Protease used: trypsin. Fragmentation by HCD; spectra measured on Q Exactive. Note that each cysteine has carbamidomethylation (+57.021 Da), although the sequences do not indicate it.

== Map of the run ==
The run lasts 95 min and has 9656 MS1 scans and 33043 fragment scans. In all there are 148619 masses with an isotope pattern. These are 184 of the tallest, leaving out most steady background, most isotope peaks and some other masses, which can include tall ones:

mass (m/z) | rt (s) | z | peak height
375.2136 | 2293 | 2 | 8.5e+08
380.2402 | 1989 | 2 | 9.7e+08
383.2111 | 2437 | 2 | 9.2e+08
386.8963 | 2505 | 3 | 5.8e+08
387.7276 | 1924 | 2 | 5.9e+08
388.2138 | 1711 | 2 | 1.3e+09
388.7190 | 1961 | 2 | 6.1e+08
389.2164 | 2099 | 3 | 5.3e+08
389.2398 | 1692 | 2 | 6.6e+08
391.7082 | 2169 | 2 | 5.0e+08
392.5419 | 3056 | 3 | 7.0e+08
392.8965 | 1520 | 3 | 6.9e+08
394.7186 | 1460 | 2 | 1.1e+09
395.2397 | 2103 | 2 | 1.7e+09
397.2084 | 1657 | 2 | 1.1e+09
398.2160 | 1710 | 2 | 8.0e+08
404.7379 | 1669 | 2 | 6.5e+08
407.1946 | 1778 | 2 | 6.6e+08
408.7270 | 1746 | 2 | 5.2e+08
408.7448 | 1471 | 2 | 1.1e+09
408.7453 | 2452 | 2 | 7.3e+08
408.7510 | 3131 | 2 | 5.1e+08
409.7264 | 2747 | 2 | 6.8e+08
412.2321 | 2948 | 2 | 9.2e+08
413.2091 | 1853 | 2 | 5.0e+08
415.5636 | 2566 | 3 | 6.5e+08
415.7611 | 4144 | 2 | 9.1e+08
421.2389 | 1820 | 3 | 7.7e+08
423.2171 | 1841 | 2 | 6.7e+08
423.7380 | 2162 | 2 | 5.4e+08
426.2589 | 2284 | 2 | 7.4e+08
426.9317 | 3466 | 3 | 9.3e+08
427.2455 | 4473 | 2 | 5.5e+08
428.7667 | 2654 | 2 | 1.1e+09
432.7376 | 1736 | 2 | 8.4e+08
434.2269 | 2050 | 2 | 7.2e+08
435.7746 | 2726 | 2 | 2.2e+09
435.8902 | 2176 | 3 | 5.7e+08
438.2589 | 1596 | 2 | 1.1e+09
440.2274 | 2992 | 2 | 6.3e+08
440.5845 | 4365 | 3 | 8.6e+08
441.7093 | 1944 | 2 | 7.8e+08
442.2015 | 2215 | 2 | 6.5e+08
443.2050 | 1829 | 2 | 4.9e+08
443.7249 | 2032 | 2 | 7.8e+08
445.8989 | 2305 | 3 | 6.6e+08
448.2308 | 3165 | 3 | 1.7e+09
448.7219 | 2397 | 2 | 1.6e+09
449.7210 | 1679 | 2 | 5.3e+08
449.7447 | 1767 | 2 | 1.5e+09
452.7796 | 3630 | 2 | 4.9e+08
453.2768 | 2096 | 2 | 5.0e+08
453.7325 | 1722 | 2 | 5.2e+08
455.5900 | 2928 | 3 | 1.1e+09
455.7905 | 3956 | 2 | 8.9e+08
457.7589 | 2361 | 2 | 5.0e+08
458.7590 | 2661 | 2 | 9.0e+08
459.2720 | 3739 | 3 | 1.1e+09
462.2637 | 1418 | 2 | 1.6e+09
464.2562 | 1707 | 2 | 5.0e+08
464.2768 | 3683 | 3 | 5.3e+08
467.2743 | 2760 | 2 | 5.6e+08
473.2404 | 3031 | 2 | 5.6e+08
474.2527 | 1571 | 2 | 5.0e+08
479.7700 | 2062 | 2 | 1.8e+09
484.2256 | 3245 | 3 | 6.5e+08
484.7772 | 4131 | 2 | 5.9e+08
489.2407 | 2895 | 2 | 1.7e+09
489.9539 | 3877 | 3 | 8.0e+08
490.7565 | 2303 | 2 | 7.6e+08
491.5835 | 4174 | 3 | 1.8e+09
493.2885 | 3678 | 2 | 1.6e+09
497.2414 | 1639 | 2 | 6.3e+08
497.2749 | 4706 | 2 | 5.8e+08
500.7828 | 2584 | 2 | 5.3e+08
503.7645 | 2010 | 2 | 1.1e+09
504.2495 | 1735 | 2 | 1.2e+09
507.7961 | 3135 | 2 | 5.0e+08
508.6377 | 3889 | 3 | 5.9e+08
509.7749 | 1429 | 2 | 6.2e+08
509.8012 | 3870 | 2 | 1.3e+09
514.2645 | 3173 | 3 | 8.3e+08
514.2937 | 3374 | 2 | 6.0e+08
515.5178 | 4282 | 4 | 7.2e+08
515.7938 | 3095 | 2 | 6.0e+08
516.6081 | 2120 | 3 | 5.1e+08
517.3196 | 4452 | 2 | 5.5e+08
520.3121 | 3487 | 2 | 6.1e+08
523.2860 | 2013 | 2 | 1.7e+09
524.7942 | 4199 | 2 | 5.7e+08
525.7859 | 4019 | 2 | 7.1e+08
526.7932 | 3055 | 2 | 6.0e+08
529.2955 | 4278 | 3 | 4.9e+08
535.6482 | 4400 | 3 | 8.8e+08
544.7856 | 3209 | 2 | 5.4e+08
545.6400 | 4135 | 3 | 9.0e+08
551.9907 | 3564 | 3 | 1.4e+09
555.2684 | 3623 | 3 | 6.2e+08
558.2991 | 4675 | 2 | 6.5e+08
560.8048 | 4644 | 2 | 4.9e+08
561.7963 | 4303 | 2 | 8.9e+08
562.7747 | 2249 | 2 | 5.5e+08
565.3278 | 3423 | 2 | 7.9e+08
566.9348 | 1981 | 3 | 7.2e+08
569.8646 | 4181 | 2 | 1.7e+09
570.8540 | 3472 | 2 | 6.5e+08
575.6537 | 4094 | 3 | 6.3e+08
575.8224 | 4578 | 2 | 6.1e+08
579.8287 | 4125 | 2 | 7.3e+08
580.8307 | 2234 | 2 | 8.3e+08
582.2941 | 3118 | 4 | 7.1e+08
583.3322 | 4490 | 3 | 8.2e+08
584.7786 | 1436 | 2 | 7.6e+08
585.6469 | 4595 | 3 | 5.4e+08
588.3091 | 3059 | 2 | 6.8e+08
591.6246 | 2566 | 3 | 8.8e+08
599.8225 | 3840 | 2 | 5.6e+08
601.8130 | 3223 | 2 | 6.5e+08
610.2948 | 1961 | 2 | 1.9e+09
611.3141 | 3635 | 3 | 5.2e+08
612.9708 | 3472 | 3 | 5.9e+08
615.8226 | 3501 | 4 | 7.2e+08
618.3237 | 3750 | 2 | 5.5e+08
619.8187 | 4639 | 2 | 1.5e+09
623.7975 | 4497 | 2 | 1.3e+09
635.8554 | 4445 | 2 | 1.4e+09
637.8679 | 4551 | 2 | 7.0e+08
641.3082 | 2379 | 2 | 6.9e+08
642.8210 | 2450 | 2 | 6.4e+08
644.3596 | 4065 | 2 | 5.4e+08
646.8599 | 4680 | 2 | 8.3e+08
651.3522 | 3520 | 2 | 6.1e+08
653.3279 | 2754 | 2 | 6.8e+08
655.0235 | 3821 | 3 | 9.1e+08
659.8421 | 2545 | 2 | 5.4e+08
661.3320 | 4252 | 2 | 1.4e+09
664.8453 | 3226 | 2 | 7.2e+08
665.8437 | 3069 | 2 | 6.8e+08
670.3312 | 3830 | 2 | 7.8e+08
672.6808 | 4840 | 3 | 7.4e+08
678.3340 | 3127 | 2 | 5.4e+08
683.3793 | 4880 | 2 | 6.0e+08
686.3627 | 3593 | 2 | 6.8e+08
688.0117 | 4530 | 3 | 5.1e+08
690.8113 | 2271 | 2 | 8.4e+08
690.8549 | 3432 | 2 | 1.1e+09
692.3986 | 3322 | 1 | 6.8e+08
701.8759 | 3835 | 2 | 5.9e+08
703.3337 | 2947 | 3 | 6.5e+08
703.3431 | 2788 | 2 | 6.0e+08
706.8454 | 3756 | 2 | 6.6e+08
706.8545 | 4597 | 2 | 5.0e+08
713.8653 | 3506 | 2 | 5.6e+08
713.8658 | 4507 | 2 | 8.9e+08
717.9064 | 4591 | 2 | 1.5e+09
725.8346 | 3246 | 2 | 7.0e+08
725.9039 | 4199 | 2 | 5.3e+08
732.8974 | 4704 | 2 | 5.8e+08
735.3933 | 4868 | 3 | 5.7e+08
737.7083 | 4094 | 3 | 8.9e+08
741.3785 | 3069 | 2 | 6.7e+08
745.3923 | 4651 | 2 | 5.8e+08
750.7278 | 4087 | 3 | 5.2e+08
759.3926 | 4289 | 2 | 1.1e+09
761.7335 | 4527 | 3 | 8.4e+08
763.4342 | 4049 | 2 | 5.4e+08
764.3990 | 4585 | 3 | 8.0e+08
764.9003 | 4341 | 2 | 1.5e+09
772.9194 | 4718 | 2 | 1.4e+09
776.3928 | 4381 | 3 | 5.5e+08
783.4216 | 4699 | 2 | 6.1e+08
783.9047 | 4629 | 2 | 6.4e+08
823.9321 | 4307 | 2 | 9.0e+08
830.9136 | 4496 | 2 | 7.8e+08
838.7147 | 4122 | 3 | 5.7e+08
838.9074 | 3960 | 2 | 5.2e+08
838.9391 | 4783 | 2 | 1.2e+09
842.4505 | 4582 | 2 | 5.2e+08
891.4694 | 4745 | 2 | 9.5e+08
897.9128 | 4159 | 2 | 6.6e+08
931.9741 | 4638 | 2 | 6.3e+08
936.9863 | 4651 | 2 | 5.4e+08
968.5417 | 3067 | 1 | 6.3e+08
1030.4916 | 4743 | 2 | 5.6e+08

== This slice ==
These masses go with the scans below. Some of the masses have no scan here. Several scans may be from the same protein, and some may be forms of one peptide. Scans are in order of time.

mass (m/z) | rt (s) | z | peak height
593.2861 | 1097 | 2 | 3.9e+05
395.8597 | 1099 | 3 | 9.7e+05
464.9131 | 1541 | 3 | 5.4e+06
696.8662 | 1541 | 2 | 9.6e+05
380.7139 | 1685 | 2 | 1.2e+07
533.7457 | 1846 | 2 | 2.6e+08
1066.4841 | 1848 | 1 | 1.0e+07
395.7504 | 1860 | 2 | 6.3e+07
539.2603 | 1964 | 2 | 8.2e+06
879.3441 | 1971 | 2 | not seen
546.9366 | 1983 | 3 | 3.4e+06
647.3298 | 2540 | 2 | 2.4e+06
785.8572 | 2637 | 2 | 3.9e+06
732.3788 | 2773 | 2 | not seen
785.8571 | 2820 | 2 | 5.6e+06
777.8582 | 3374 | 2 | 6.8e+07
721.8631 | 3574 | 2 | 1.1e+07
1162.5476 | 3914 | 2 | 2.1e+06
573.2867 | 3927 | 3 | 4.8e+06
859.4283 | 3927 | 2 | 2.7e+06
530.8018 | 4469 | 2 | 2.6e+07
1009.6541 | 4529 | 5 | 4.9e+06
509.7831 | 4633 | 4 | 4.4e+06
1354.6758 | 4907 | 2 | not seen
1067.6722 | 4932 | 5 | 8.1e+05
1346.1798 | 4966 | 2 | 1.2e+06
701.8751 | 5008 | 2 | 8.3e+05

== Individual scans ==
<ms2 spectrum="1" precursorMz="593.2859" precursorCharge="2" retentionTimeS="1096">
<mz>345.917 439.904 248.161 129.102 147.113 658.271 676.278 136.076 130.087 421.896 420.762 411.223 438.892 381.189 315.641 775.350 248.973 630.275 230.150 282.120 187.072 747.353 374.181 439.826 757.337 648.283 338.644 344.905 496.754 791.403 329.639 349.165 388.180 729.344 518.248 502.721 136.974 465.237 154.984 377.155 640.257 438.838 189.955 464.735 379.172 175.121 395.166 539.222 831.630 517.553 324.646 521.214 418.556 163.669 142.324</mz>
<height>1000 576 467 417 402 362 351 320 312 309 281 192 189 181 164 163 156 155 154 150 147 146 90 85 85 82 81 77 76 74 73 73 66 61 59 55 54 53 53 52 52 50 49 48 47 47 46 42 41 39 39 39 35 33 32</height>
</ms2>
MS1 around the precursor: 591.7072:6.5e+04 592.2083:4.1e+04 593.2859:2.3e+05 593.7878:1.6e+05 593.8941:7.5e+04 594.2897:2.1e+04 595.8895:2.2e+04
Explained peaks:
y1 +K: 147.113
y2 +T: 248.161
y3 +Y: 411.223
y7: 791.403
y8²⁺ +H: 464.735
b2 +EG: 187.072
b4 +AH: 395.166
b6 +GS: 539.222
b7 +H: 676.278
b7²⁺: 338.644
b8 +V: 775.350
b8²⁺: 388.180
y1-H2O: 129.102
y1-NH3: 130.087
y2-H2O: 230.150
b4-H2O: 377.155
b6-H2O: 521.214
b7-H2O: 658.271
b7-H2O²⁺: 329.639
b8-H2O: 757.337
b8-H2O²⁺: 379.172
a7: 648.283
a8: 747.353
internal-HGS: 282.120
internal-GSHV: 381.189
Imm-Y: 136.076
y8²⁺ 13C: 465.237
Possible identities:
1. EGAHGSHVYTK: almost certain, 99%

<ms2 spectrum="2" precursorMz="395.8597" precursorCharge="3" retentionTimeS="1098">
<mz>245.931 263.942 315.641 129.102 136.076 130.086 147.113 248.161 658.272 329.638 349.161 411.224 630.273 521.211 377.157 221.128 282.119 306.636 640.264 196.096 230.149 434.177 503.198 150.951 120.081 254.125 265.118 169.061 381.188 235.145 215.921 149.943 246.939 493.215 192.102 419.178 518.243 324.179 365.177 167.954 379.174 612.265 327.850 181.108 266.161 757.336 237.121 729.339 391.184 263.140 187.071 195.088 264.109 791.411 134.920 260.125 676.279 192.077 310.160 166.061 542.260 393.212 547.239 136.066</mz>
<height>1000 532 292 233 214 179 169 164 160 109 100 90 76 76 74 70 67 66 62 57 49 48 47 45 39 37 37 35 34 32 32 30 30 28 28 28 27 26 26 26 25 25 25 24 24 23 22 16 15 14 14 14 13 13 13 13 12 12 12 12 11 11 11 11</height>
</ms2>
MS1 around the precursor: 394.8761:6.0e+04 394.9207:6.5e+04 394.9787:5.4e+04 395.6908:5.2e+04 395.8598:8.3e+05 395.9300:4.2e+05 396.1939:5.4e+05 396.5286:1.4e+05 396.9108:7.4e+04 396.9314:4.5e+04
Same neutral mass as scan 1, in a different charge state and at about the same time. The peaks in common include that scan's b2, b7, y1, y2, y3 and y7.
Explained peaks:
y1 +K: 147.113
y2 +T: 248.161
y3 +Y: 411.224
y5²⁺ +HV: 324.179
y7 +GS: 791.411
y8³⁺ +H: 310.160
b2 +EG: 187.071
b7: 676.279
y1-H2O: 129.102
y1-NH3: 130.086
y2-H2O: 230.149
y3-H2O: 393.212
b2-H2O: 169.061
b4-H2O: 377.157
b5-H2O: 434.177
b6-H2O: 521.211
b7-H2O: 658.272
b7-H2O²⁺: 329.638
b8-H2O: 757.336
b8-H2O²⁺: 379.174
internal-HGS-H2O: 264.109
internal-HGS: 282.119
internal-GSHV: 381.188
internal-HGSH: 419.178
Imm-Y: 136.076
Possible identities:
1. EGAHGSHVYTK: almost certain, 99%

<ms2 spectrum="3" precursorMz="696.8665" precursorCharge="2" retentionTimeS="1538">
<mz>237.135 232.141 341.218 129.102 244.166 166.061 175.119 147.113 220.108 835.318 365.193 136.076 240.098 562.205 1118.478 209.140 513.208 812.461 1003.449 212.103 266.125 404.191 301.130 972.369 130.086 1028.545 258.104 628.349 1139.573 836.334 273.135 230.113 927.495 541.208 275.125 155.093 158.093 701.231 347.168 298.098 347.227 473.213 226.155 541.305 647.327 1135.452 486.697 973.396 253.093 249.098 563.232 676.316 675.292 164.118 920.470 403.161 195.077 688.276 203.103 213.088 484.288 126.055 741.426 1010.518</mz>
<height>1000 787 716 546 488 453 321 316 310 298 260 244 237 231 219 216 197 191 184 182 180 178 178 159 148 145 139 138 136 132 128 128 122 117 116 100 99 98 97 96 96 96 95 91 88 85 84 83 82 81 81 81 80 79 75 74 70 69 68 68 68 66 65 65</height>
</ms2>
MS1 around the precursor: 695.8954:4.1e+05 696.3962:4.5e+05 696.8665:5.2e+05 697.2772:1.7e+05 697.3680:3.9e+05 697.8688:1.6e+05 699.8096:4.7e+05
Explained peaks:
y1 +K: 147.113
y3 +SL: 347.227
y4 +H: 484.288
y5 +G: 541.305
y6 +S: 628.349
y7 +I: 741.426
y8 +A: 812.461
y9 +N[Deamidated]: 927.495
y10 +T: 1028.545
y12²⁺ +HQ: 647.327
b2 +VH: 237.135
b3 +Q: 365.193
y1-H2O: 129.102
y1-NH3: 130.086
y10-H2O: 1010.518
y11-NH3: 1139.573
a2: 209.140
Possible identities:
1. VHQTN[Deamidated]AISGHSLK: almost certain, 99%

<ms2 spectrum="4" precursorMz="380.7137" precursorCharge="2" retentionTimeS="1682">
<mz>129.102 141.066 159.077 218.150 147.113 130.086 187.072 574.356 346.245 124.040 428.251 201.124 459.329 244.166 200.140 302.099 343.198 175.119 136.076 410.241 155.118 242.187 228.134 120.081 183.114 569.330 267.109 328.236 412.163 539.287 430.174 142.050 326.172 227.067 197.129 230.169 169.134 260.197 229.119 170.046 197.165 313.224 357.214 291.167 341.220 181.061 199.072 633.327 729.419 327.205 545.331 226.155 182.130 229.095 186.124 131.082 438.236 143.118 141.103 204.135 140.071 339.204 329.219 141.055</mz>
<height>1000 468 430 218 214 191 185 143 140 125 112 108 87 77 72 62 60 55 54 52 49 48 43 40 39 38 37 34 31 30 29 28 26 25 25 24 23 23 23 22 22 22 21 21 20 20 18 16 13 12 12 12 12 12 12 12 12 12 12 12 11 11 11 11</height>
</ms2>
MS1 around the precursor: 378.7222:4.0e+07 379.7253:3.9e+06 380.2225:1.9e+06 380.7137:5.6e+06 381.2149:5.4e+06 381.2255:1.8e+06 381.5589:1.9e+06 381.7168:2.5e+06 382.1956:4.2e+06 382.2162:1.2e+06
Explained peaks:
y1 +K: 147.113
y2 +L: 260.197
y4 +KA: 459.329
y4²⁺: 230.169
y5 +D: 574.356
b2 +EG: 187.072
b3 +D: 302.099
y1-H2O: 129.102
y1-NH3: 130.086
y2-H2O: 242.187
y3-H2O: 313.224
a2: 159.077
internal-DKAL: 428.251
Possible identities:
1. EGDKALK: about even, 55%
2. GELKEGK: less likely, 5%

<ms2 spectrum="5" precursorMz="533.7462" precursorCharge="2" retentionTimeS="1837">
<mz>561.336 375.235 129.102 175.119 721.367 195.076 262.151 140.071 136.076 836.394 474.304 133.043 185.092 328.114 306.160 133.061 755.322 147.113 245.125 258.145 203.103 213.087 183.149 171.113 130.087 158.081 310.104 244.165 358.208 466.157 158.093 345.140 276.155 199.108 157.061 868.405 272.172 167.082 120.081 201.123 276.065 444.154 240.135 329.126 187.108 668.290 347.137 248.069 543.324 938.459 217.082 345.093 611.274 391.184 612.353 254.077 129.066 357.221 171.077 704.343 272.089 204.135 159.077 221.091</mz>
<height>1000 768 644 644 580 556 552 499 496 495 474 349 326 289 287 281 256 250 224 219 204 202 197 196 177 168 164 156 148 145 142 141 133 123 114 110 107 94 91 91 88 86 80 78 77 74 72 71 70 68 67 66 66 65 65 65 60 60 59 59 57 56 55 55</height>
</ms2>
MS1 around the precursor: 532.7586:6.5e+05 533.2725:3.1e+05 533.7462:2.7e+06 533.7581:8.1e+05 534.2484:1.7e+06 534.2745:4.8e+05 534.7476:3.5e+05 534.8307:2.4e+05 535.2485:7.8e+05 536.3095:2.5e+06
Explained peaks:
y1 +R: 175.119
y2 +S: 262.151
y3 +L: 375.235
y4 +V: 474.304
y5 +S: 561.336
y6 +C: 721.367
y7 +D: 836.394
y1-NH3: 158.093
y2-NH3: 245.125
y3-H2O: 357.221
y3-NH3: 358.208
y5-H2O: 543.324
y6-NH3: 704.343
b2-H2O: 213.087
b3-H2O: 328.114
a2: 203.103
internal-SV: 187.108
internal-LS: 201.123
internal-TD: 217.082
internal-CS: 248.069
internal-DC: 276.065
internal-CSV-H2O: 329.126
internal-CSV: 347.137
Imm-C(cam): 133.043
Possible identities:
1. ETDCSVLSR: almost certain, 99%

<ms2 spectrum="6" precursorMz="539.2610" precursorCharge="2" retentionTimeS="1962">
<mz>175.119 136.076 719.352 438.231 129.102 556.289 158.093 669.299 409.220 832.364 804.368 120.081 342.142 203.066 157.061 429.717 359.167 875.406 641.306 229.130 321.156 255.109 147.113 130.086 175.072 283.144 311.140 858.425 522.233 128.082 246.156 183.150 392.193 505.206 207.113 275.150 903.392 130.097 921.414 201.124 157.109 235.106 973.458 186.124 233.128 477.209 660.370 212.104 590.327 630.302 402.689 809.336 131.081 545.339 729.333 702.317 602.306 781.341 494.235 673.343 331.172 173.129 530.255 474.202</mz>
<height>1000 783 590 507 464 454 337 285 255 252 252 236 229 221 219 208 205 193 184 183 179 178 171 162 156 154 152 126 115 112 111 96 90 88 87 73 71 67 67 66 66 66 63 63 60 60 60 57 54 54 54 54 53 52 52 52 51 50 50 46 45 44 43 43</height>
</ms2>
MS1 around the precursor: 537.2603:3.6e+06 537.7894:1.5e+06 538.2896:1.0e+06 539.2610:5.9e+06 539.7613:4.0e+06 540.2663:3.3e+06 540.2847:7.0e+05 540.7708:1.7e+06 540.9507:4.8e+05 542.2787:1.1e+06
Explained peaks:
y1 +R: 175.119
y2 +A: 246.156
y3 +Y: 409.220
y4 +F: 556.289
y5 +Y: 719.352
y6²⁺ +R: 438.231
b2 +SD: 203.066
b3 +R: 359.167
b4 +Y: 522.233
b5 +F: 669.299
b6 +Y: 832.364
y1-H2O: 157.109
y1-NH3: 158.093
y2-NH3: 229.130
y3-NH3: 392.193
y6-NH3: 858.425
y6-NH3²⁺: 429.717
y7-NH3: 973.458
b3-NH3: 342.142
b4-NH3: 505.206
a2: 175.072
a3: 331.172
a4: 494.235
a5: 641.306
a6: 804.368
parent-H2O²⁺: 530.255
internal-YA-CO: 207.113
internal-YA: 235.106
internal-YF-CO: 283.144
internal-YF: 311.140
internal-YFY: 474.202
internal-RYFY: 630.302
Imm-F: 120.081
Imm-Y: 136.076
Possible identities:
1. SDRYFYAR: almost certain, 99%

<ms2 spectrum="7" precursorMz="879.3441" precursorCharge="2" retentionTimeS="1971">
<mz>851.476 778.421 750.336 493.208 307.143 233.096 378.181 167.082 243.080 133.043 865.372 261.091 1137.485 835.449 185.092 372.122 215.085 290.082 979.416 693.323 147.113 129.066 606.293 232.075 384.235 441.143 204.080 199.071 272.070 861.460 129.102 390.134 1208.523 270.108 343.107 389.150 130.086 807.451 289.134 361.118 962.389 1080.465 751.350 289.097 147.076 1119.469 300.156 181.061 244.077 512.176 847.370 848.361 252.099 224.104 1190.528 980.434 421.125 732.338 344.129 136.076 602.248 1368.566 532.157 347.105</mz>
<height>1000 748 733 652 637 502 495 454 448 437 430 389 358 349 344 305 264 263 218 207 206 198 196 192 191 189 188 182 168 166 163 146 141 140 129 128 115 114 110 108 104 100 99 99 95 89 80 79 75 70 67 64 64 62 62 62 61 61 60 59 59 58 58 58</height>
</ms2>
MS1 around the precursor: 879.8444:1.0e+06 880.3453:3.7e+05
Explained peaks:
y1 +K: 147.113
y2 +C: 307.143
y3 +A: 378.181
y4 +D: 493.208
y5 +I: 606.293
y6 +S: 693.323
y8 +DG: 865.372
y9 +N: 979.416
y10 +T: 1080.465
y11 +G: 1137.485
y12 +A: 1208.523
b2 +EM: 261.091
b3 +E: 390.134
y1-H2O: 129.102
y1-NH3: 130.086
y2-H2O: 289.134
y7-H2O: 732.338
y8-H2O: 847.370
y9-NH3: 962.389
y11-H2O: 1119.469
b2-H2O: 243.080
b3-H2O: 372.122
b4-H2O: 532.157
a2: 233.096
internal-AG: 129.066
internal-CA-CO: 204.080
internal-CA: 232.075
internal-EC-H2O: 272.070
internal-CAG: 289.097
internal-EC: 290.082
internal-IDA: 300.156
internal-ECA-H2O: 343.107
internal-DAC: 347.105
internal-ECA: 361.118
internal-MEC: 421.125
Imm-C(cam): 133.043
Possible identities:
1. EMECAGTNDGSIDACK: almost certain, 99%

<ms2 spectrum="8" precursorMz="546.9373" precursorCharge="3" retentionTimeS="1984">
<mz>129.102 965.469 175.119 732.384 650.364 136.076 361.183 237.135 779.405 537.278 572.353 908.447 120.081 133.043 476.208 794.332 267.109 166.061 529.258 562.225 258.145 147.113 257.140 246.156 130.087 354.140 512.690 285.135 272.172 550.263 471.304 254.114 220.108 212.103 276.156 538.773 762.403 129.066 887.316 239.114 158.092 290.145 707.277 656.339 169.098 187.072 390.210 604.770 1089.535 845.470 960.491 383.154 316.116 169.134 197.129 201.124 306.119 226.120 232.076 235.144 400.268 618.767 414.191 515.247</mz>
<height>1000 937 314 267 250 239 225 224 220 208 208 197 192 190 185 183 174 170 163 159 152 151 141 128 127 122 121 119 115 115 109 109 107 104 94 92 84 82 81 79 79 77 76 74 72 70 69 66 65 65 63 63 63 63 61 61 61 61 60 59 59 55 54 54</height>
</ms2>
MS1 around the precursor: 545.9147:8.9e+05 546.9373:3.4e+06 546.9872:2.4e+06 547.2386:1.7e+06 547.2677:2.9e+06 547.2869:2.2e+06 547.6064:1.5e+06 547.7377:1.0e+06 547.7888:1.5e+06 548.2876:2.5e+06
Explained peaks:
y1 +R: 175.119
y2 +P: 272.172
y3 +K: 400.268
y4 +A: 471.304
y5 +T: 572.353
y6 +C: 732.384
y7 +I: 845.470
y8 +D: 960.491
y9 +E: 1089.535
b2 +HE: 267.109
b3 +S: 354.140
b5 +PV: 550.263
b7 +ED: 794.332
y1-NH3: 158.092
a2: 239.114
Imm-C(cam): 133.043
Possible identities:
1. HESPVEDICTAKPR: almost certain, 99%

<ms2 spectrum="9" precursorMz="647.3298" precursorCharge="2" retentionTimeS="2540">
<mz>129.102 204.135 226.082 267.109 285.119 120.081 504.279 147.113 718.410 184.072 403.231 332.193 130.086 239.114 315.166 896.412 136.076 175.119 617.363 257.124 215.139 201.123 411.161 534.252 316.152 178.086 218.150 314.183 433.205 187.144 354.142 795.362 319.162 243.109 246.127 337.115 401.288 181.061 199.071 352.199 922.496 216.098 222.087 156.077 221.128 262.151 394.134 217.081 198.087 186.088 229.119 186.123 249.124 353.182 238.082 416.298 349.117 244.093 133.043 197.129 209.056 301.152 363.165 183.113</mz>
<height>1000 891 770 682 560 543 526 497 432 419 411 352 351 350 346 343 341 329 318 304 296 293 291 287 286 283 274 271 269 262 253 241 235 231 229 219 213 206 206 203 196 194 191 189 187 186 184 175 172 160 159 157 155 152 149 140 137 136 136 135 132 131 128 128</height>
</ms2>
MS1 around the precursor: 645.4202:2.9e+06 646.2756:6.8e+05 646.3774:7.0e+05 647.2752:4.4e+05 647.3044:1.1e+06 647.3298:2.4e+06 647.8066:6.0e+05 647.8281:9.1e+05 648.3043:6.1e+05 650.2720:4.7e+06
Explained peaks:
y1 +K: 147.113
y2 +G: 204.135
y3 +Q: 332.193
y4 +A: 403.231
y5 +T: 504.279
y6 +L: 617.363
y7 +T: 718.410
y9 +GF: 922.496
b2 +EN: 244.093
y1-H2O: 129.102
y1-NH3: 130.086
y2-H2O: 186.123
y3-H2O: 314.183
y3-NH3: 315.166
b2-H2O: 226.082
b3-H2O: 354.142
b4-H2O: 411.161
a2: 216.098
internal-AQG: 257.124
internal-TAQ: 301.152
Imm-F: 120.081
Possible identities:
1. ENQGFTLTAQGK: highly likely, 90%

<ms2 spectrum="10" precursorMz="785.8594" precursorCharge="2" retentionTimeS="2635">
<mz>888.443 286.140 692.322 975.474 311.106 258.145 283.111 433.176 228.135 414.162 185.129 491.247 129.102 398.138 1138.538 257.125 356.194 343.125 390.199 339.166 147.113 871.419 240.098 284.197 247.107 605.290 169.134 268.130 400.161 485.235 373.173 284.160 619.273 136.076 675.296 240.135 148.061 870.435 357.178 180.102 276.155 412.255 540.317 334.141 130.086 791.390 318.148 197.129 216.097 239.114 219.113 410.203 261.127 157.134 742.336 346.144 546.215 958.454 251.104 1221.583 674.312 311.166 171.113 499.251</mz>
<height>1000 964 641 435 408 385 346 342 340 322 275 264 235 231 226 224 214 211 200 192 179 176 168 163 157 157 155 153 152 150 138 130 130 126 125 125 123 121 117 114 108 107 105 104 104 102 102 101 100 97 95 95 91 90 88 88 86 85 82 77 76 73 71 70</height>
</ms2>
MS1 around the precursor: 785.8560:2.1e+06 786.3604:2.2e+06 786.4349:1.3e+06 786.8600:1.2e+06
Explained peaks:
y1 +K: 147.113
y2 +E: 276.155
y3 +N: 390.199
y4 +T: 491.247
y5 +N: 605.290
y6 +S: 692.322
y7 +V: 791.390
y8 +P: 888.443
y9 +S: 975.474
y10 +Y: 1138.538
b3 +N[Deamidated]GI: 286.140
b4 +M[Oxidation]: 433.176
y1-H2O: 129.102
y1-NH3: 130.086
y3-NH3: 373.173
y6-H2O: 674.312
y6-NH3: 675.296
y8-H2O: 870.435
y8-NH3: 871.419
y9-NH3: 958.454
y11-CH4SO: 1221.583
b3-H2O: 268.130
b6-CH4SO: 619.273
a3: 258.145
internal-PV-CO: 169.134
internal-GI: 171.113
internal-PV: 197.129
internal-NT: 216.097
internal-YS: 251.104
internal-IM[Oxidation]: 261.127
internal-M[Oxidation]Y-CO: 283.111
internal-SPV: 284.160
internal-M[Oxidation]Y: 311.106
internal-GIM[Oxidation]: 318.148
internal-M[Oxidation]YS: 398.138
internal-PVSNT: 499.251
Imm-Y: 136.076
Possible identities:
1. N[Deamidated]GIM[Oxidation]YSPVSNTNEK: almost certain, 98%

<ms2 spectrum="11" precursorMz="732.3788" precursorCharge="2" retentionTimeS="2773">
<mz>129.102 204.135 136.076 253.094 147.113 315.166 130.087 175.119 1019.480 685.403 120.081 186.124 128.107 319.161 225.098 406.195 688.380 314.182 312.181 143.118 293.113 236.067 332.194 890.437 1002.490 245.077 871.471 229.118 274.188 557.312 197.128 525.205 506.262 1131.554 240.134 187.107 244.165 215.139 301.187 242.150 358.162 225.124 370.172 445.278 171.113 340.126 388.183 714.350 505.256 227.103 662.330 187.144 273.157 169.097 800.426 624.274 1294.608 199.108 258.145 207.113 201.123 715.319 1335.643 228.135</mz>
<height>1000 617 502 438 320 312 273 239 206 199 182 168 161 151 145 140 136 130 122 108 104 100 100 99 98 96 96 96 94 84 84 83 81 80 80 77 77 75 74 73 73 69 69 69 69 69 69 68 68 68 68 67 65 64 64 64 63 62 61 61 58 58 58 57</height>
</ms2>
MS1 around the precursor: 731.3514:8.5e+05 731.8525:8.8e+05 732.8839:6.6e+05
Explained peaks:
y1 +K: 147.113
y2 +G: 204.135
y3 +Q: 332.194
y4 +L: 445.278
b2 +KG: 186.124
b3 +S: 273.157
b6 +NFQ: 662.330
b8 +LN[Deamidated]: 890.437
b9 +E: 1019.480
y1-H2O: 129.102
y1-NH3: 130.087
y2-NH3: 187.107
y3-H2O: 314.182
y3-NH3: 315.166
b2-NH3: 169.097
b4-NH3: 370.172
internal-LN[Deamidated]E: 358.162
Imm-F: 120.081
Possible identities:
1. KGSNFQLN[Deamidated]ELQGK: about even, 50%
2. KGSN[Deamidated]FQLNELQGK: about even, 45%

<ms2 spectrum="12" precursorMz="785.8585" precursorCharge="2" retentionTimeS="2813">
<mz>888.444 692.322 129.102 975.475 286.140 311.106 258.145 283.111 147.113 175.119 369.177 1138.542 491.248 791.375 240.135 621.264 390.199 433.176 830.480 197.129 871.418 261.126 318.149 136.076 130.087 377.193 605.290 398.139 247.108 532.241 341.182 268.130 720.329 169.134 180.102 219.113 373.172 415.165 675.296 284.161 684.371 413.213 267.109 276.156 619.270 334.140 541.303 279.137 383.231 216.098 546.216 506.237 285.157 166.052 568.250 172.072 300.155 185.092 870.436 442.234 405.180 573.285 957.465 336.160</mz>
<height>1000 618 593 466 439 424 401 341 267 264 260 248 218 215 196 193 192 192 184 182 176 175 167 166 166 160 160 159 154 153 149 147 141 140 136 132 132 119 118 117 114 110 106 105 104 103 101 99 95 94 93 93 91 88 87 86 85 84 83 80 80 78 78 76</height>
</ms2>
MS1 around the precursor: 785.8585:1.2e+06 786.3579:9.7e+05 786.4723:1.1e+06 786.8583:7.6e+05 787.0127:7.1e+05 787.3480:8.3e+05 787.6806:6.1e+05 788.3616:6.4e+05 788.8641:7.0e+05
The same precursor as scan 10, but 3 min later. Shared peaks include that scan's y2, y3, y4, y5, y6, y8, y9 and y10.
Explained peaks:
y1 +K: 147.113
y2 +E: 276.156
y3 +N: 390.199
y4 +T: 491.248
y5 +N: 605.290
y6 +S: 692.322
y8 +PV: 888.444
y9 +S: 975.475
y10 +Y: 1138.542
b3 +N[Deamidated]GI: 286.140
b4 +M[Oxidation]: 433.176
y1-H2O: 129.102
y1-NH3: 130.087
y3-NH3: 373.172
y6-NH3: 675.296
y8-H2O: 870.436
y8-NH3: 871.418
y9-H2O: 957.465
b3-H2O: 268.130
b4-CH4SO: 369.177
b4-H2O: 415.165
b5-CH4SO: 532.241
b6-CH4SO: 619.270
a3: 258.145
a4: 405.180
internal-PV-CO: 169.134
internal-SP: 185.092
internal-PV: 197.129
internal-NT: 216.098
internal-IM[Oxidation]: 261.126
internal-M[Oxidation]Y-CO: 283.111
internal-SPV: 284.161
internal-M[Oxidation]Y: 311.106
internal-GIM[Oxidation]: 318.149
internal-M[Oxidation]YS: 398.139
Imm-Y: 136.076
Possible identities:
1. N[Deamidated]GIM[Oxidation]YSPVSNTNEK: highly likely, 90%

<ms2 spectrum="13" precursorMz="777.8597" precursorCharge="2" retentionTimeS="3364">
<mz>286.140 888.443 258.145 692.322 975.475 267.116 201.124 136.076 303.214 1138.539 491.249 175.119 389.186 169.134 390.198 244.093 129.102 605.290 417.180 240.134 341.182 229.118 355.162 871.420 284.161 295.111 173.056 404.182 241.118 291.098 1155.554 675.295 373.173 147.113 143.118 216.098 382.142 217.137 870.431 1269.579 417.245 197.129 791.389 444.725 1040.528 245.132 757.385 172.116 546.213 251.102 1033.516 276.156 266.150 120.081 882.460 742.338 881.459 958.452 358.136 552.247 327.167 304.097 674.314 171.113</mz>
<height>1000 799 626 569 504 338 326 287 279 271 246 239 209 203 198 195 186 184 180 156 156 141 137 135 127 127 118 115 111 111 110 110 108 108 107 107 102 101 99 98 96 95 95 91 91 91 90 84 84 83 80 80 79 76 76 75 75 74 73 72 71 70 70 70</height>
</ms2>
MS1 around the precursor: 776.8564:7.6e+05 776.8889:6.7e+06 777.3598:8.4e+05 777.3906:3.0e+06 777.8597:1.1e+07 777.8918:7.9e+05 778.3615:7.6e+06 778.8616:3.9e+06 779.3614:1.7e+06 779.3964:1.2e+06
Relative to scan 12, this peptide measures about 16.00 Da lighter. Recurring here: scan 12's y2, y3, y4, y5, y6, y8, y9 and y10. Shifted by that mass: scan 12's b4 to 417.180.
Explained peaks:
y1 +K: 147.113
y2 +E: 276.156
y3 +N: 390.198
y4 +T: 491.249
y5 +N: 605.290
y6 +S: 692.322
y7 +V: 791.389
y8 +P: 888.443
y8²⁺: 444.725
y9 +S: 975.475
y10 +Y: 1138.539
y11 +M: 1269.579
b2 +N[Deamidated]G: 173.056
b3 +I: 286.140
b4 +M: 417.180
y1-H2O: 129.102
y3-NH3: 373.173
y6-H2O: 674.314
y6-NH3: 675.295
y8-H2O: 870.431
y8-NH3: 871.420
y9-NH3: 958.452
a3: 258.145
a4: 389.186
internal-GI-CO: 143.118
internal-PV-CO: 169.134
internal-GI: 171.113
internal-PV: 197.129
internal-NT: 216.098
internal-IM-CO: 217.137
internal-NE: 244.093
internal-IM: 245.132
internal-YS: 251.102
internal-SPV-H2O: 266.150
internal-MY-CO: 267.116
internal-SPV: 284.161
internal-MY: 295.111
internal-MYS: 382.142
Imm-Y: 136.076
Possible identities:
1. N[Deamidated]GIMYSPVSNTNEK: almost certain, 98%

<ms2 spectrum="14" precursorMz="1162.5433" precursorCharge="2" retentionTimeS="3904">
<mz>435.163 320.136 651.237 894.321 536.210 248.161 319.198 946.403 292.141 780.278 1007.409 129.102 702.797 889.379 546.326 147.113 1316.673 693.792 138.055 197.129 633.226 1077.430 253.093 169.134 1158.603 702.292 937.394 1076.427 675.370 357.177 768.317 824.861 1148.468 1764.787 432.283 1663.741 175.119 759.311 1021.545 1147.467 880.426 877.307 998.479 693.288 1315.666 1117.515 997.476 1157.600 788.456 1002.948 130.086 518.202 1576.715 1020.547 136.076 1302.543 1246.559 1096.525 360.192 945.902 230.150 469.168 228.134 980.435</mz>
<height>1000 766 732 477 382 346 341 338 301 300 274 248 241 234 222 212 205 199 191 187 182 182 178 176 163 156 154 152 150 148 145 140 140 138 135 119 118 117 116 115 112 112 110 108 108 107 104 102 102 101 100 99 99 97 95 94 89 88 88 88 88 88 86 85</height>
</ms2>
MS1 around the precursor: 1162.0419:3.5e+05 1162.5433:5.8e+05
Explained peaks:
y1 +R: 175.119
y8: 1117.515
y9 +E: 1246.559
y13: 1576.715
y14 +S: 1663.741
y15 +T: 1764.787
Imm-Y: 136.076
Possible identities:
1. SLPVYTSGSSVEYQCQSLYR: more likely than not, 80%

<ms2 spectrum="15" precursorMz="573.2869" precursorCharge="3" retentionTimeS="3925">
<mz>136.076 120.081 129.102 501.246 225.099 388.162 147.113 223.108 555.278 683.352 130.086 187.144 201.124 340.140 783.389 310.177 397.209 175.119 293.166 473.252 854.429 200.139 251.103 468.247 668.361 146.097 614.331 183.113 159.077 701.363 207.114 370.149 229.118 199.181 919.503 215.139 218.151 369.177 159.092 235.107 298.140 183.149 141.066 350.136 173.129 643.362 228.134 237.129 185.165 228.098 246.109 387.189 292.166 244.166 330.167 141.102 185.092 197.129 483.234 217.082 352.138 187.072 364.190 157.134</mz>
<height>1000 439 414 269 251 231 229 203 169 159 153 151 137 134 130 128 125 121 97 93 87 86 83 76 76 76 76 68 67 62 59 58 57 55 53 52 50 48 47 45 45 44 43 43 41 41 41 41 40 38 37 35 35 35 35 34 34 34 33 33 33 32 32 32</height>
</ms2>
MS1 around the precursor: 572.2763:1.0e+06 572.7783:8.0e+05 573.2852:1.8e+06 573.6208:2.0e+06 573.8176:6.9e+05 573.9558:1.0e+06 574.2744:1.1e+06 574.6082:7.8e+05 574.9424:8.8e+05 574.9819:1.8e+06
Explained peaks:
y1 +K: 147.113
y2 +Y: 310.177
y3 +S: 397.209
y4 +A: 468.247
y5 +S: 555.278
y6 +L: 668.361
y7 +D: 783.389
y8 +A: 854.429
b2 +HS: 225.099
b3 +Y: 388.162
b4 +I: 501.246
b5 +I: 614.331
b6 +S: 701.363
y1-H2O: 129.102
y1-NH3: 130.086
y2-H2O: 292.166
b3-H2O: 370.149
b4-H2O: 483.234
b6-H2O: 683.352
a4: 473.252
internal-SA-H2O: 141.066
internal-SA: 159.077
internal-IS-CO: 173.129
internal-IS-H2O: 183.113
internal-AD: 187.072
internal-IS: 201.124
internal-YA-CO: 207.114
internal-SY-CO: 223.108
internal-SAS-H2O: 228.098
internal-DL: 229.118
internal-YA: 235.107
internal-SAS: 246.109
internal-SY: 251.103
internal-YAD: 350.136
internal-SYI: 364.190
internal-ADLS: 387.189
Imm-Y: 136.076
Possible identities:
1. HSYIISYADLSASYK: almost certain, 99%

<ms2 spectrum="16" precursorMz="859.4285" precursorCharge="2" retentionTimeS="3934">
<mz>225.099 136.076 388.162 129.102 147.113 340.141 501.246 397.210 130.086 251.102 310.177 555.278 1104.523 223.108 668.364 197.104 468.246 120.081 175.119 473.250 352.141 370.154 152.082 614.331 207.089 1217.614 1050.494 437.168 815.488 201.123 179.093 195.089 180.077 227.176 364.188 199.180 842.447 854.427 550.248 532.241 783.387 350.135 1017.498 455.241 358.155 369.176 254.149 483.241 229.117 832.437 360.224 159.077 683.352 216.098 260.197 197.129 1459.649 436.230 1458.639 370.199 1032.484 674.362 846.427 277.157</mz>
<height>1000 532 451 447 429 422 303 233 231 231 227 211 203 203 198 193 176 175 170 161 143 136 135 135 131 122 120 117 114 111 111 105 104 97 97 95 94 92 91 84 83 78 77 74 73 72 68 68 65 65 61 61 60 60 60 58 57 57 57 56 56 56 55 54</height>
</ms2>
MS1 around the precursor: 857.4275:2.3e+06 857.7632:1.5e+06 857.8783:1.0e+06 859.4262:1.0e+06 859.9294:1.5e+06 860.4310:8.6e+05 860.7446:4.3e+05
Same neutral mass as scan 15, at another charge and at about the same time. Shared peaks include that scan's y1, y2, y3, y4, y5, y6, y7 and y8.
Explained peaks:
y1 +K: 147.113
y2 +Y: 310.177
y3 +S: 397.210
y4 +A: 468.246
y5 +S: 555.278
y6 +L: 668.364
y7 +D: 783.387
y8 +A: 854.427
y9 +Y: 1017.498
y10 +S: 1104.523
y11 +I: 1217.614
b2 +HS: 225.099
b3 +Y: 388.162
b4 +I: 501.246
b5 +I: 614.331
b9: 1050.494
y1-H2O: 129.102
y1-NH3: 130.086
b2-H2O: 207.089
b3-H2O: 370.154
b4-H2O: 483.241
b6-H2O: 683.352
b9-H2O: 1032.484
a2: 197.104
a4: 473.250
internal-SA: 159.077
internal-II-CO: 199.180
internal-IS: 201.123
internal-SY-CO: 223.108
internal-II: 227.176
internal-DL: 229.117
internal-SY: 251.102
internal-YI: 277.157
internal-YAD: 350.135
internal-SYI: 364.188
internal-SYAD: 437.168
Imm-Y: 136.076
Possible identities:
1. HSYIISYADLSASYK: almost certain, 99%

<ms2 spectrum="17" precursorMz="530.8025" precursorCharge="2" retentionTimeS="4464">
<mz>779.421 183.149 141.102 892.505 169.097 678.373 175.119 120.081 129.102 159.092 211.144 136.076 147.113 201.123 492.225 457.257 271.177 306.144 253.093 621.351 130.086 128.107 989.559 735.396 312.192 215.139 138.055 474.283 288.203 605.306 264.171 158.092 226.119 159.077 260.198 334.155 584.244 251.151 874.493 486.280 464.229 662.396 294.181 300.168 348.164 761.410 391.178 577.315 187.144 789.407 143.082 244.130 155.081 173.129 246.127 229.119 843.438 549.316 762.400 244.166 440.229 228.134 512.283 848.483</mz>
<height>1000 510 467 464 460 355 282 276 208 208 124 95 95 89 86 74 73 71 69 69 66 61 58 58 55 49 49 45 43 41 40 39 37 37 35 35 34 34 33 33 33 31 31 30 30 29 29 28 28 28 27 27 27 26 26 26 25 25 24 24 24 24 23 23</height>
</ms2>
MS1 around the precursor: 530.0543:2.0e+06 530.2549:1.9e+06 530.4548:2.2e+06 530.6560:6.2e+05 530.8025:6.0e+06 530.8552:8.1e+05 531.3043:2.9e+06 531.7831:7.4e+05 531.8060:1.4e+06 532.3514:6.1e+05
Explained peaks:
y1 +R: 175.119
y2 +I: 288.203
y3 +W: 474.283
y4 +F: 621.351
y5 +G: 678.373
y6 +T: 779.421
y7 +I: 892.505
y8 +P: 989.559
b2 +AP: 169.097
y1-NH3: 158.092
y2-NH3: 271.177
y3-NH3: 457.257
y6-H2O: 761.410
y6-NH3: 762.400
y7-H2O: 874.493
y8-H2O²⁺: 486.280
b3-H2O: 264.171
a2: 141.102
internal-TG: 159.077
internal-PI-CO: 183.149
internal-IT-CO: 187.144
internal-PI: 211.144
internal-IT: 215.139
internal-PIT-H2O: 294.181
internal-WI: 300.168
internal-TGF: 306.144
internal-PIT: 312.192
internal-FW: 334.155
internal-GFW: 391.178
internal-TGFW: 492.225
Imm-F: 120.081
Imm-W: 159.092
Possible identities:
1. APITGFWIR: almost certain, 99%

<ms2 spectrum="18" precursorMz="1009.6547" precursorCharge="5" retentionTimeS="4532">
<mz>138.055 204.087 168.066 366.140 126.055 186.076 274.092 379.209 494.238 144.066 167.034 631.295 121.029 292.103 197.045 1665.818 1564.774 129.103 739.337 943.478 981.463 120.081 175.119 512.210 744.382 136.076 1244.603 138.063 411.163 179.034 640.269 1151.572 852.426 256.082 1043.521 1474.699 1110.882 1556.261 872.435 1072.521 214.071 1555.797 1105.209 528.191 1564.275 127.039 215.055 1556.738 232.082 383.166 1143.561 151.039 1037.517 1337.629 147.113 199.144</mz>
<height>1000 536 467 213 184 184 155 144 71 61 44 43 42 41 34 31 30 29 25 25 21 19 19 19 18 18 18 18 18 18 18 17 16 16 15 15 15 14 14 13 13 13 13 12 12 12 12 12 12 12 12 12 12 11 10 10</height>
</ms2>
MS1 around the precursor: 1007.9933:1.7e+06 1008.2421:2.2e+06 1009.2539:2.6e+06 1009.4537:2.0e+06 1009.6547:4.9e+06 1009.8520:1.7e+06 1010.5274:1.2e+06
Explained peaks:
y1 +R: 175.119
y3 +GF: 379.209
y4 +D: 494.238
y5 +H: 631.295
y6 +I: 744.382
y7 +Q: 872.435
y8 +A: 943.478
y9 +E: 1072.521
y10 +A: 1143.561
y11 +T: 1244.603
y13 +TE: 1474.699
b4: 411.163
b5 +T: 512.210
b6 +Q: 640.269
b7 +V: 739.337
b8 +L: 852.426
b9 +E: 981.463
b11 +GL: 1151.572
a4: 383.166
ox HexNAc fragment: 138.055
ox HexNAc fragment: 144.066
ox HexNAc-2H2O: 168.066
ox HexNAc-H2O: 186.076
ox HexNAc: 204.087
ox HexHexNAc: 366.140
ox Hex2HexNAc: 528.191
Y1³⁺: 1110.882
Y0²⁺: 1564.275
Y1²⁺: 1665.818
Imm-F: 120.081
Y0²⁺ 13C: 1564.774
Possible identities:
1. GDTHTQVLEGLKFNLTETAEAQIHDGFR, glycosylated (about 1915 Da of glycan, composition uncertain), taking the precursor as the M+2 isotope peak: highly likely, 90%

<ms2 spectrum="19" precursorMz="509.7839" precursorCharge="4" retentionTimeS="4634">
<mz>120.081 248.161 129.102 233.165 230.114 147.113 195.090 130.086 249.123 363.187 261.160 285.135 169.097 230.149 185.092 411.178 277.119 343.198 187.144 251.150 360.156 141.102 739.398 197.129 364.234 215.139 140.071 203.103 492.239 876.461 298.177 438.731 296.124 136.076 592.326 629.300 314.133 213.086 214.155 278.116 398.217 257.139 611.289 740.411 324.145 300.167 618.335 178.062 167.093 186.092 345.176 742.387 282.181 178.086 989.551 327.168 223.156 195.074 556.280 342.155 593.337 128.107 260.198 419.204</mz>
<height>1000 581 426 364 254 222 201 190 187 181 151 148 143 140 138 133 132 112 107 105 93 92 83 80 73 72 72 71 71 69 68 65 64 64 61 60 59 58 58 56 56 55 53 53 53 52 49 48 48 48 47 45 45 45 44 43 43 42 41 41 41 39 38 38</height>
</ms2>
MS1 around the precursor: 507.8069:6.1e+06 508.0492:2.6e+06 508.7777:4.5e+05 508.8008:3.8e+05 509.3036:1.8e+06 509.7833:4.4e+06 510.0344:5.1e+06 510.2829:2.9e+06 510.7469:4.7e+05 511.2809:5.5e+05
Explained peaks:
y1 +K: 147.113
y2 +T: 248.161
y3 +D: 363.187
y5 +TK: 592.326
y6 +F: 739.398
y7 +H: 876.461
y7²⁺: 438.731
y8 +L: 989.551
b2 +LF: 261.160
y1-H2O: 129.102
y1-NH3: 130.086
y2-H2O: 230.149
y3-H2O: 345.176
a2: 233.165
internal-TT-H2O: 185.092
internal-TL-CO: 187.144
internal-TL-H2O: 197.129
internal-TT: 203.103
internal-TL: 215.139
internal-LH-CO: 223.156
internal-TQ: 230.114
internal-FT: 249.123
internal-LH: 251.150
internal-HF-CO: 257.139
internal-FE: 277.119
internal-HF: 285.135
internal-LTQ: 343.198
internal-ILH: 364.234
internal-LHF: 398.217
Imm-F: 120.081
Possible identities:
1. LFETTLTQILHFTKDTK: almost certain, 99%

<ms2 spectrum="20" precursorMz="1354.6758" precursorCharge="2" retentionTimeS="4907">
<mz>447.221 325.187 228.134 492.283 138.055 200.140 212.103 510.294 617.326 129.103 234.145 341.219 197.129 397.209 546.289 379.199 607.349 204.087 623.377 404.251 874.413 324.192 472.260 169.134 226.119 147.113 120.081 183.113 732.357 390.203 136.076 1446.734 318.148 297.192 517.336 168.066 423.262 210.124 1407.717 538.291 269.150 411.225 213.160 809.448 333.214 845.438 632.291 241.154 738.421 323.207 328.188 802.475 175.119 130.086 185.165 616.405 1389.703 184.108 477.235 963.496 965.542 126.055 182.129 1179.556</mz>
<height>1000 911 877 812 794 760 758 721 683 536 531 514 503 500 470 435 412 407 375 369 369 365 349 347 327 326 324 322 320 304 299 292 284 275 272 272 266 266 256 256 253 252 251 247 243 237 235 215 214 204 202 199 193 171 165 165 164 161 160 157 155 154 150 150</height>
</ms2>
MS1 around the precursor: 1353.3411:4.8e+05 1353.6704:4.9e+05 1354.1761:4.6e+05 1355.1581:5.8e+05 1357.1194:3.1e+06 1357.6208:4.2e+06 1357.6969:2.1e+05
Explained peaks:
y1 +K: 147.113
y2 +S: 234.145
y3 +V: 333.214
y4 +A: 404.251
y5 +L: 517.336
y6 +V: 616.405
y8 +GE: 802.475
b2 +QV: 228.134
b3 +I: 341.219
y1-H2O: 129.103
y1-NH3: 130.086
b2-H2O: 210.124
b3-H2O: 323.207
b3-NH3: 324.192
b4-NH3: 423.262
b5-NH3: 538.291
a2: 200.140
internal-IVD: 328.188
internal-FLE: 390.203
Imm-F: 120.081
Imm-Y: 136.076
Possible identities:
1. QVIVDCSYLQFLEM[Oxidation]YGEVLAVSK picked at isotope +1: highly likely, 90%

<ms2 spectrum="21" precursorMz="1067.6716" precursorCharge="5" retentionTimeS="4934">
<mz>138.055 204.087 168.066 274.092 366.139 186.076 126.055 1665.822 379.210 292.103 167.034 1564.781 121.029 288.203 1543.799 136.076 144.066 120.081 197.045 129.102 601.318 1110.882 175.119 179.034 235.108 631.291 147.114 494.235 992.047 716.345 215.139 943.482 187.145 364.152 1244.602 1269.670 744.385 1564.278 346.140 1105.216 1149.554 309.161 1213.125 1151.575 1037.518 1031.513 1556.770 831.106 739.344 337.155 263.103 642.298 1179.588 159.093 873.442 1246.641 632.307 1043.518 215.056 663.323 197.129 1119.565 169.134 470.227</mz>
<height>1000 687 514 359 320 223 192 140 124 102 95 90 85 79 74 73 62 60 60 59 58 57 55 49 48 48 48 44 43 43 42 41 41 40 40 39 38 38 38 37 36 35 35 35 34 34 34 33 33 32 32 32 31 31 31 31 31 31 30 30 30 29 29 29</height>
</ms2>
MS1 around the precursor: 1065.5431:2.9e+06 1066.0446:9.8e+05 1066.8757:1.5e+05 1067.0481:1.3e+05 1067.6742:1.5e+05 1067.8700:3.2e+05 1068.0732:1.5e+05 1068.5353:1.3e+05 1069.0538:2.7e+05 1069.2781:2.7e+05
Explained peaks:
y1 +R: 175.119
y3 +GF: 379.210
y4 +D: 494.235
y5 +H: 631.291
y6 +I: 744.385
y8 +AQ: 943.482
y11 +TAE: 1244.602
b7: 739.344
b11: 1151.575
b21-H2O²⁺: 1119.565
ox HexNAc fragment: 138.055
ox HexNAc fragment: 144.066
ox HexNAc-2H2O: 168.066
ox HexNAc-H2O: 186.076
ox HexNAc: 204.087
ox NeuAc-H2O: 274.092
ox NeuAc: 292.103
ox HexHexNAc: 366.139
Y1³⁺: 1110.882
Y0²⁺: 1564.278
Y1²⁺: 1665.822
internal-LT-CO: 187.145
internal-LT-H2O: 197.129
internal-LT: 215.139
Imm-F: 120.081
Y0²⁺ 13C: 1564.781
Possible identities:
1. GDTHTQVLEGLKFN[Glycan:HexNAc4Hex5NeuAc2]LTETAEAQIHDGFR picked at isotope +2: highly likely, 90%

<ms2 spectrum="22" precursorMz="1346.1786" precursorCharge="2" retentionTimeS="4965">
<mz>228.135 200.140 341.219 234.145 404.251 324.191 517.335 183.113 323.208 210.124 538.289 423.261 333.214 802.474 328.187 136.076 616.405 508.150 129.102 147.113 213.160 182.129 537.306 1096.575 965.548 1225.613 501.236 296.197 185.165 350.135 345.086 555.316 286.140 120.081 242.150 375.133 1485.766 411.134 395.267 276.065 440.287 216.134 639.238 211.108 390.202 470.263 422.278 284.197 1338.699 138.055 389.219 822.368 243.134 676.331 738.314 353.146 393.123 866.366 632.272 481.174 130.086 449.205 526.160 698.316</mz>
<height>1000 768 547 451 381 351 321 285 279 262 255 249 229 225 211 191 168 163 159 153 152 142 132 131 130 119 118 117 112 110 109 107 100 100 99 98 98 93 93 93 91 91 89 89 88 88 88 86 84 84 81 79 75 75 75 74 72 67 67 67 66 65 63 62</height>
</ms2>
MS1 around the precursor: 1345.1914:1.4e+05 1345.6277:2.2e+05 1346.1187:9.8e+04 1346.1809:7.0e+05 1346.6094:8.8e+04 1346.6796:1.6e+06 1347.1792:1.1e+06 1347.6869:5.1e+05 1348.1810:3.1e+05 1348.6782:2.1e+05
Explained peaks:
y1 +K: 147.113
y2 +S: 234.145
y3 +V: 333.214
y4 +A: 404.251
y5 +L: 517.335
y6 +V: 616.405
y8 +GE: 802.474
y10 +MY: 1096.575
y11 +E: 1225.613
y12 +L: 1338.699
y13 +F: 1485.766
b2 +QV: 228.135
b3 +I: 341.219
b4 +V: 440.287
b5 +D: 555.316
y1-H2O: 129.102
y1-NH3: 130.086
y2-H2O: 216.134
b2-H2O: 210.124
b2-NH3: 211.108
b3-H2O: 323.208
b3-NH3: 324.191
b4-H2O: 422.278
b4-NH3: 423.261
b5-H2O: 537.306
b5-NH3: 538.289
b6-NH3: 698.316
a2: 200.140
internal-VI-CO: 185.165
internal-VI: 213.160
internal-LQ: 242.150
internal-LE: 243.134
internal-DC: 276.065
internal-VLA: 284.197
internal-GEV: 286.140
internal-IVD: 328.187
internal-YGE: 350.135
internal-VDC: 375.133
internal-LQF: 389.219
internal-FLE: 390.202
internal-CSY-H2O: 393.123
internal-CSY: 411.134
internal-YGEV: 449.205
internal-EMYG: 481.174
internal-DCSY: 526.160
Imm-F: 120.081
Imm-Y: 136.076
Possible identities:
1. QVIVDCSYLQFLEMYGEVLAVSK: almost certain, 99%

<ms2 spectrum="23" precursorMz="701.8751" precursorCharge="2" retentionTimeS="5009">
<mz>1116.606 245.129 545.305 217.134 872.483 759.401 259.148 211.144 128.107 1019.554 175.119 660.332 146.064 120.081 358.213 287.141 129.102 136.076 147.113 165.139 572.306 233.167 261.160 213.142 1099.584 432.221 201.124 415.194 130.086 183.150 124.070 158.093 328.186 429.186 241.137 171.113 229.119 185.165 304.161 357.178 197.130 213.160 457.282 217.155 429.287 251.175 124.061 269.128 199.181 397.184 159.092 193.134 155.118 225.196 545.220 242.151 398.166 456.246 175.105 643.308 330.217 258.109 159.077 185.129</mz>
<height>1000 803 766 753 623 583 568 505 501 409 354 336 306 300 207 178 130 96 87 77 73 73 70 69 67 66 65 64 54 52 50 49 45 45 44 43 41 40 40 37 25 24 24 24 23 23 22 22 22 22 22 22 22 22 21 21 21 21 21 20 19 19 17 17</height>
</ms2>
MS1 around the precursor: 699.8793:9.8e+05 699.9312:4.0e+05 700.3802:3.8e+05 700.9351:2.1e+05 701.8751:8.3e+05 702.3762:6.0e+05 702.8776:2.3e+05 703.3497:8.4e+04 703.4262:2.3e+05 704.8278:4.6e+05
Explained peaks:
y1 +R: 175.119
y2 +E: 304.161
y3 +Q: 432.221
y4 +L: 545.305
y5 +D: 660.332
y6 +V: 759.401
y7 +I: 872.483
y8 +F: 1019.554
y9 +P: 1116.606
b2 +[Acetyl]-LM: 287.141
b9: 1099.584
y1-NH3: 158.093
y3-NH3: 415.194
y5-NH3: 643.308
a1: 128.107
a2: 259.148
internal-IV-CO: 185.165
internal-DL-CO: 201.124
internal-IV: 213.160
internal-PF-CO: 217.134
internal-DL: 229.119
internal-FI-CO: 233.167
internal-LQ: 242.151
internal-PF: 245.129
internal-QE: 258.109
internal-FI: 261.160
internal-IVD: 328.186
internal-DLQ: 357.178
internal-PFI: 358.213
internal-VDLQ: 456.246
internal-PFIV: 457.282
internal-PFIVD: 572.306
Imm-F: 120.081
Possible identities:
1. [Acetyl]-LMPFIVDLQER: highly likely, 85%

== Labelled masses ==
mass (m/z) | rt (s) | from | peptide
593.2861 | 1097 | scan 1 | EGAHGSHVYTK
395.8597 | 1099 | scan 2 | EGAHGSHVYTK
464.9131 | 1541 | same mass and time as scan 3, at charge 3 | VHQTN[Deamidated]AISGHSLK
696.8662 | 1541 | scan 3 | VHQTN[Deamidated]AISGHSLK
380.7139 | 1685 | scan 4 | EGDKALK (uncertain)
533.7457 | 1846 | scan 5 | ETDCSVLSR
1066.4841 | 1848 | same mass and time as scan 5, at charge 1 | ETDCSVLSR
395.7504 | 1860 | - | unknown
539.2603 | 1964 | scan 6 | SDRYFYAR
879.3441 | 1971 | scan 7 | EMECAGTNDGSIDACK
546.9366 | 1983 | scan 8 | HESPVEDICTAKPR
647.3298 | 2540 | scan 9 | ENQGFTLTAQGK
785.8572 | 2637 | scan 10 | N[Deamidated]GIM[Oxidation]YSPVSNTNEK
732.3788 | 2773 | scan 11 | KGSNFQLN[Deamidated]ELQGK (site uncertain)
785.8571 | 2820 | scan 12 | N[Deamidated]GIM[Oxidation]YSPVSNTNEK
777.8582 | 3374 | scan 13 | N[Deamidated]GIMYSPVSNTNEK
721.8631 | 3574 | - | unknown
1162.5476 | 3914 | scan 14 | SLPVYTSGSSVEYQCQSLYR (uncertain)
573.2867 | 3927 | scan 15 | HSYIISYADLSASYK
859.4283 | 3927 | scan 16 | HSYIISYADLSASYK
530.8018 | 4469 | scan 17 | APITGFWIR
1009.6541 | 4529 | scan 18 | GDTHTQVLEGLKFNLTETAEAQIHDGFR with an N-glycan of about 1915 Da, composition not settled, taking the precursor as the M+2 isotope peak
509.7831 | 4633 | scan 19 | LFETTLTQILHFTKDTK
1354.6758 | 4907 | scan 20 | QVIVDCSYLQFLEM[Oxidation]YGEVLAVSK picked at isotope +1
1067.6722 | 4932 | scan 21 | GDTHTQVLEGLKFN[Glycan:HexNAc4Hex5NeuAc2]LTETAEAQIHDGFR picked at isotope +2
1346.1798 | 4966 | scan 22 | QVIVDCSYLQFLEMYGEVLAVSK
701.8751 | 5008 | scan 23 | [Acetyl]-LMPFIVDLQER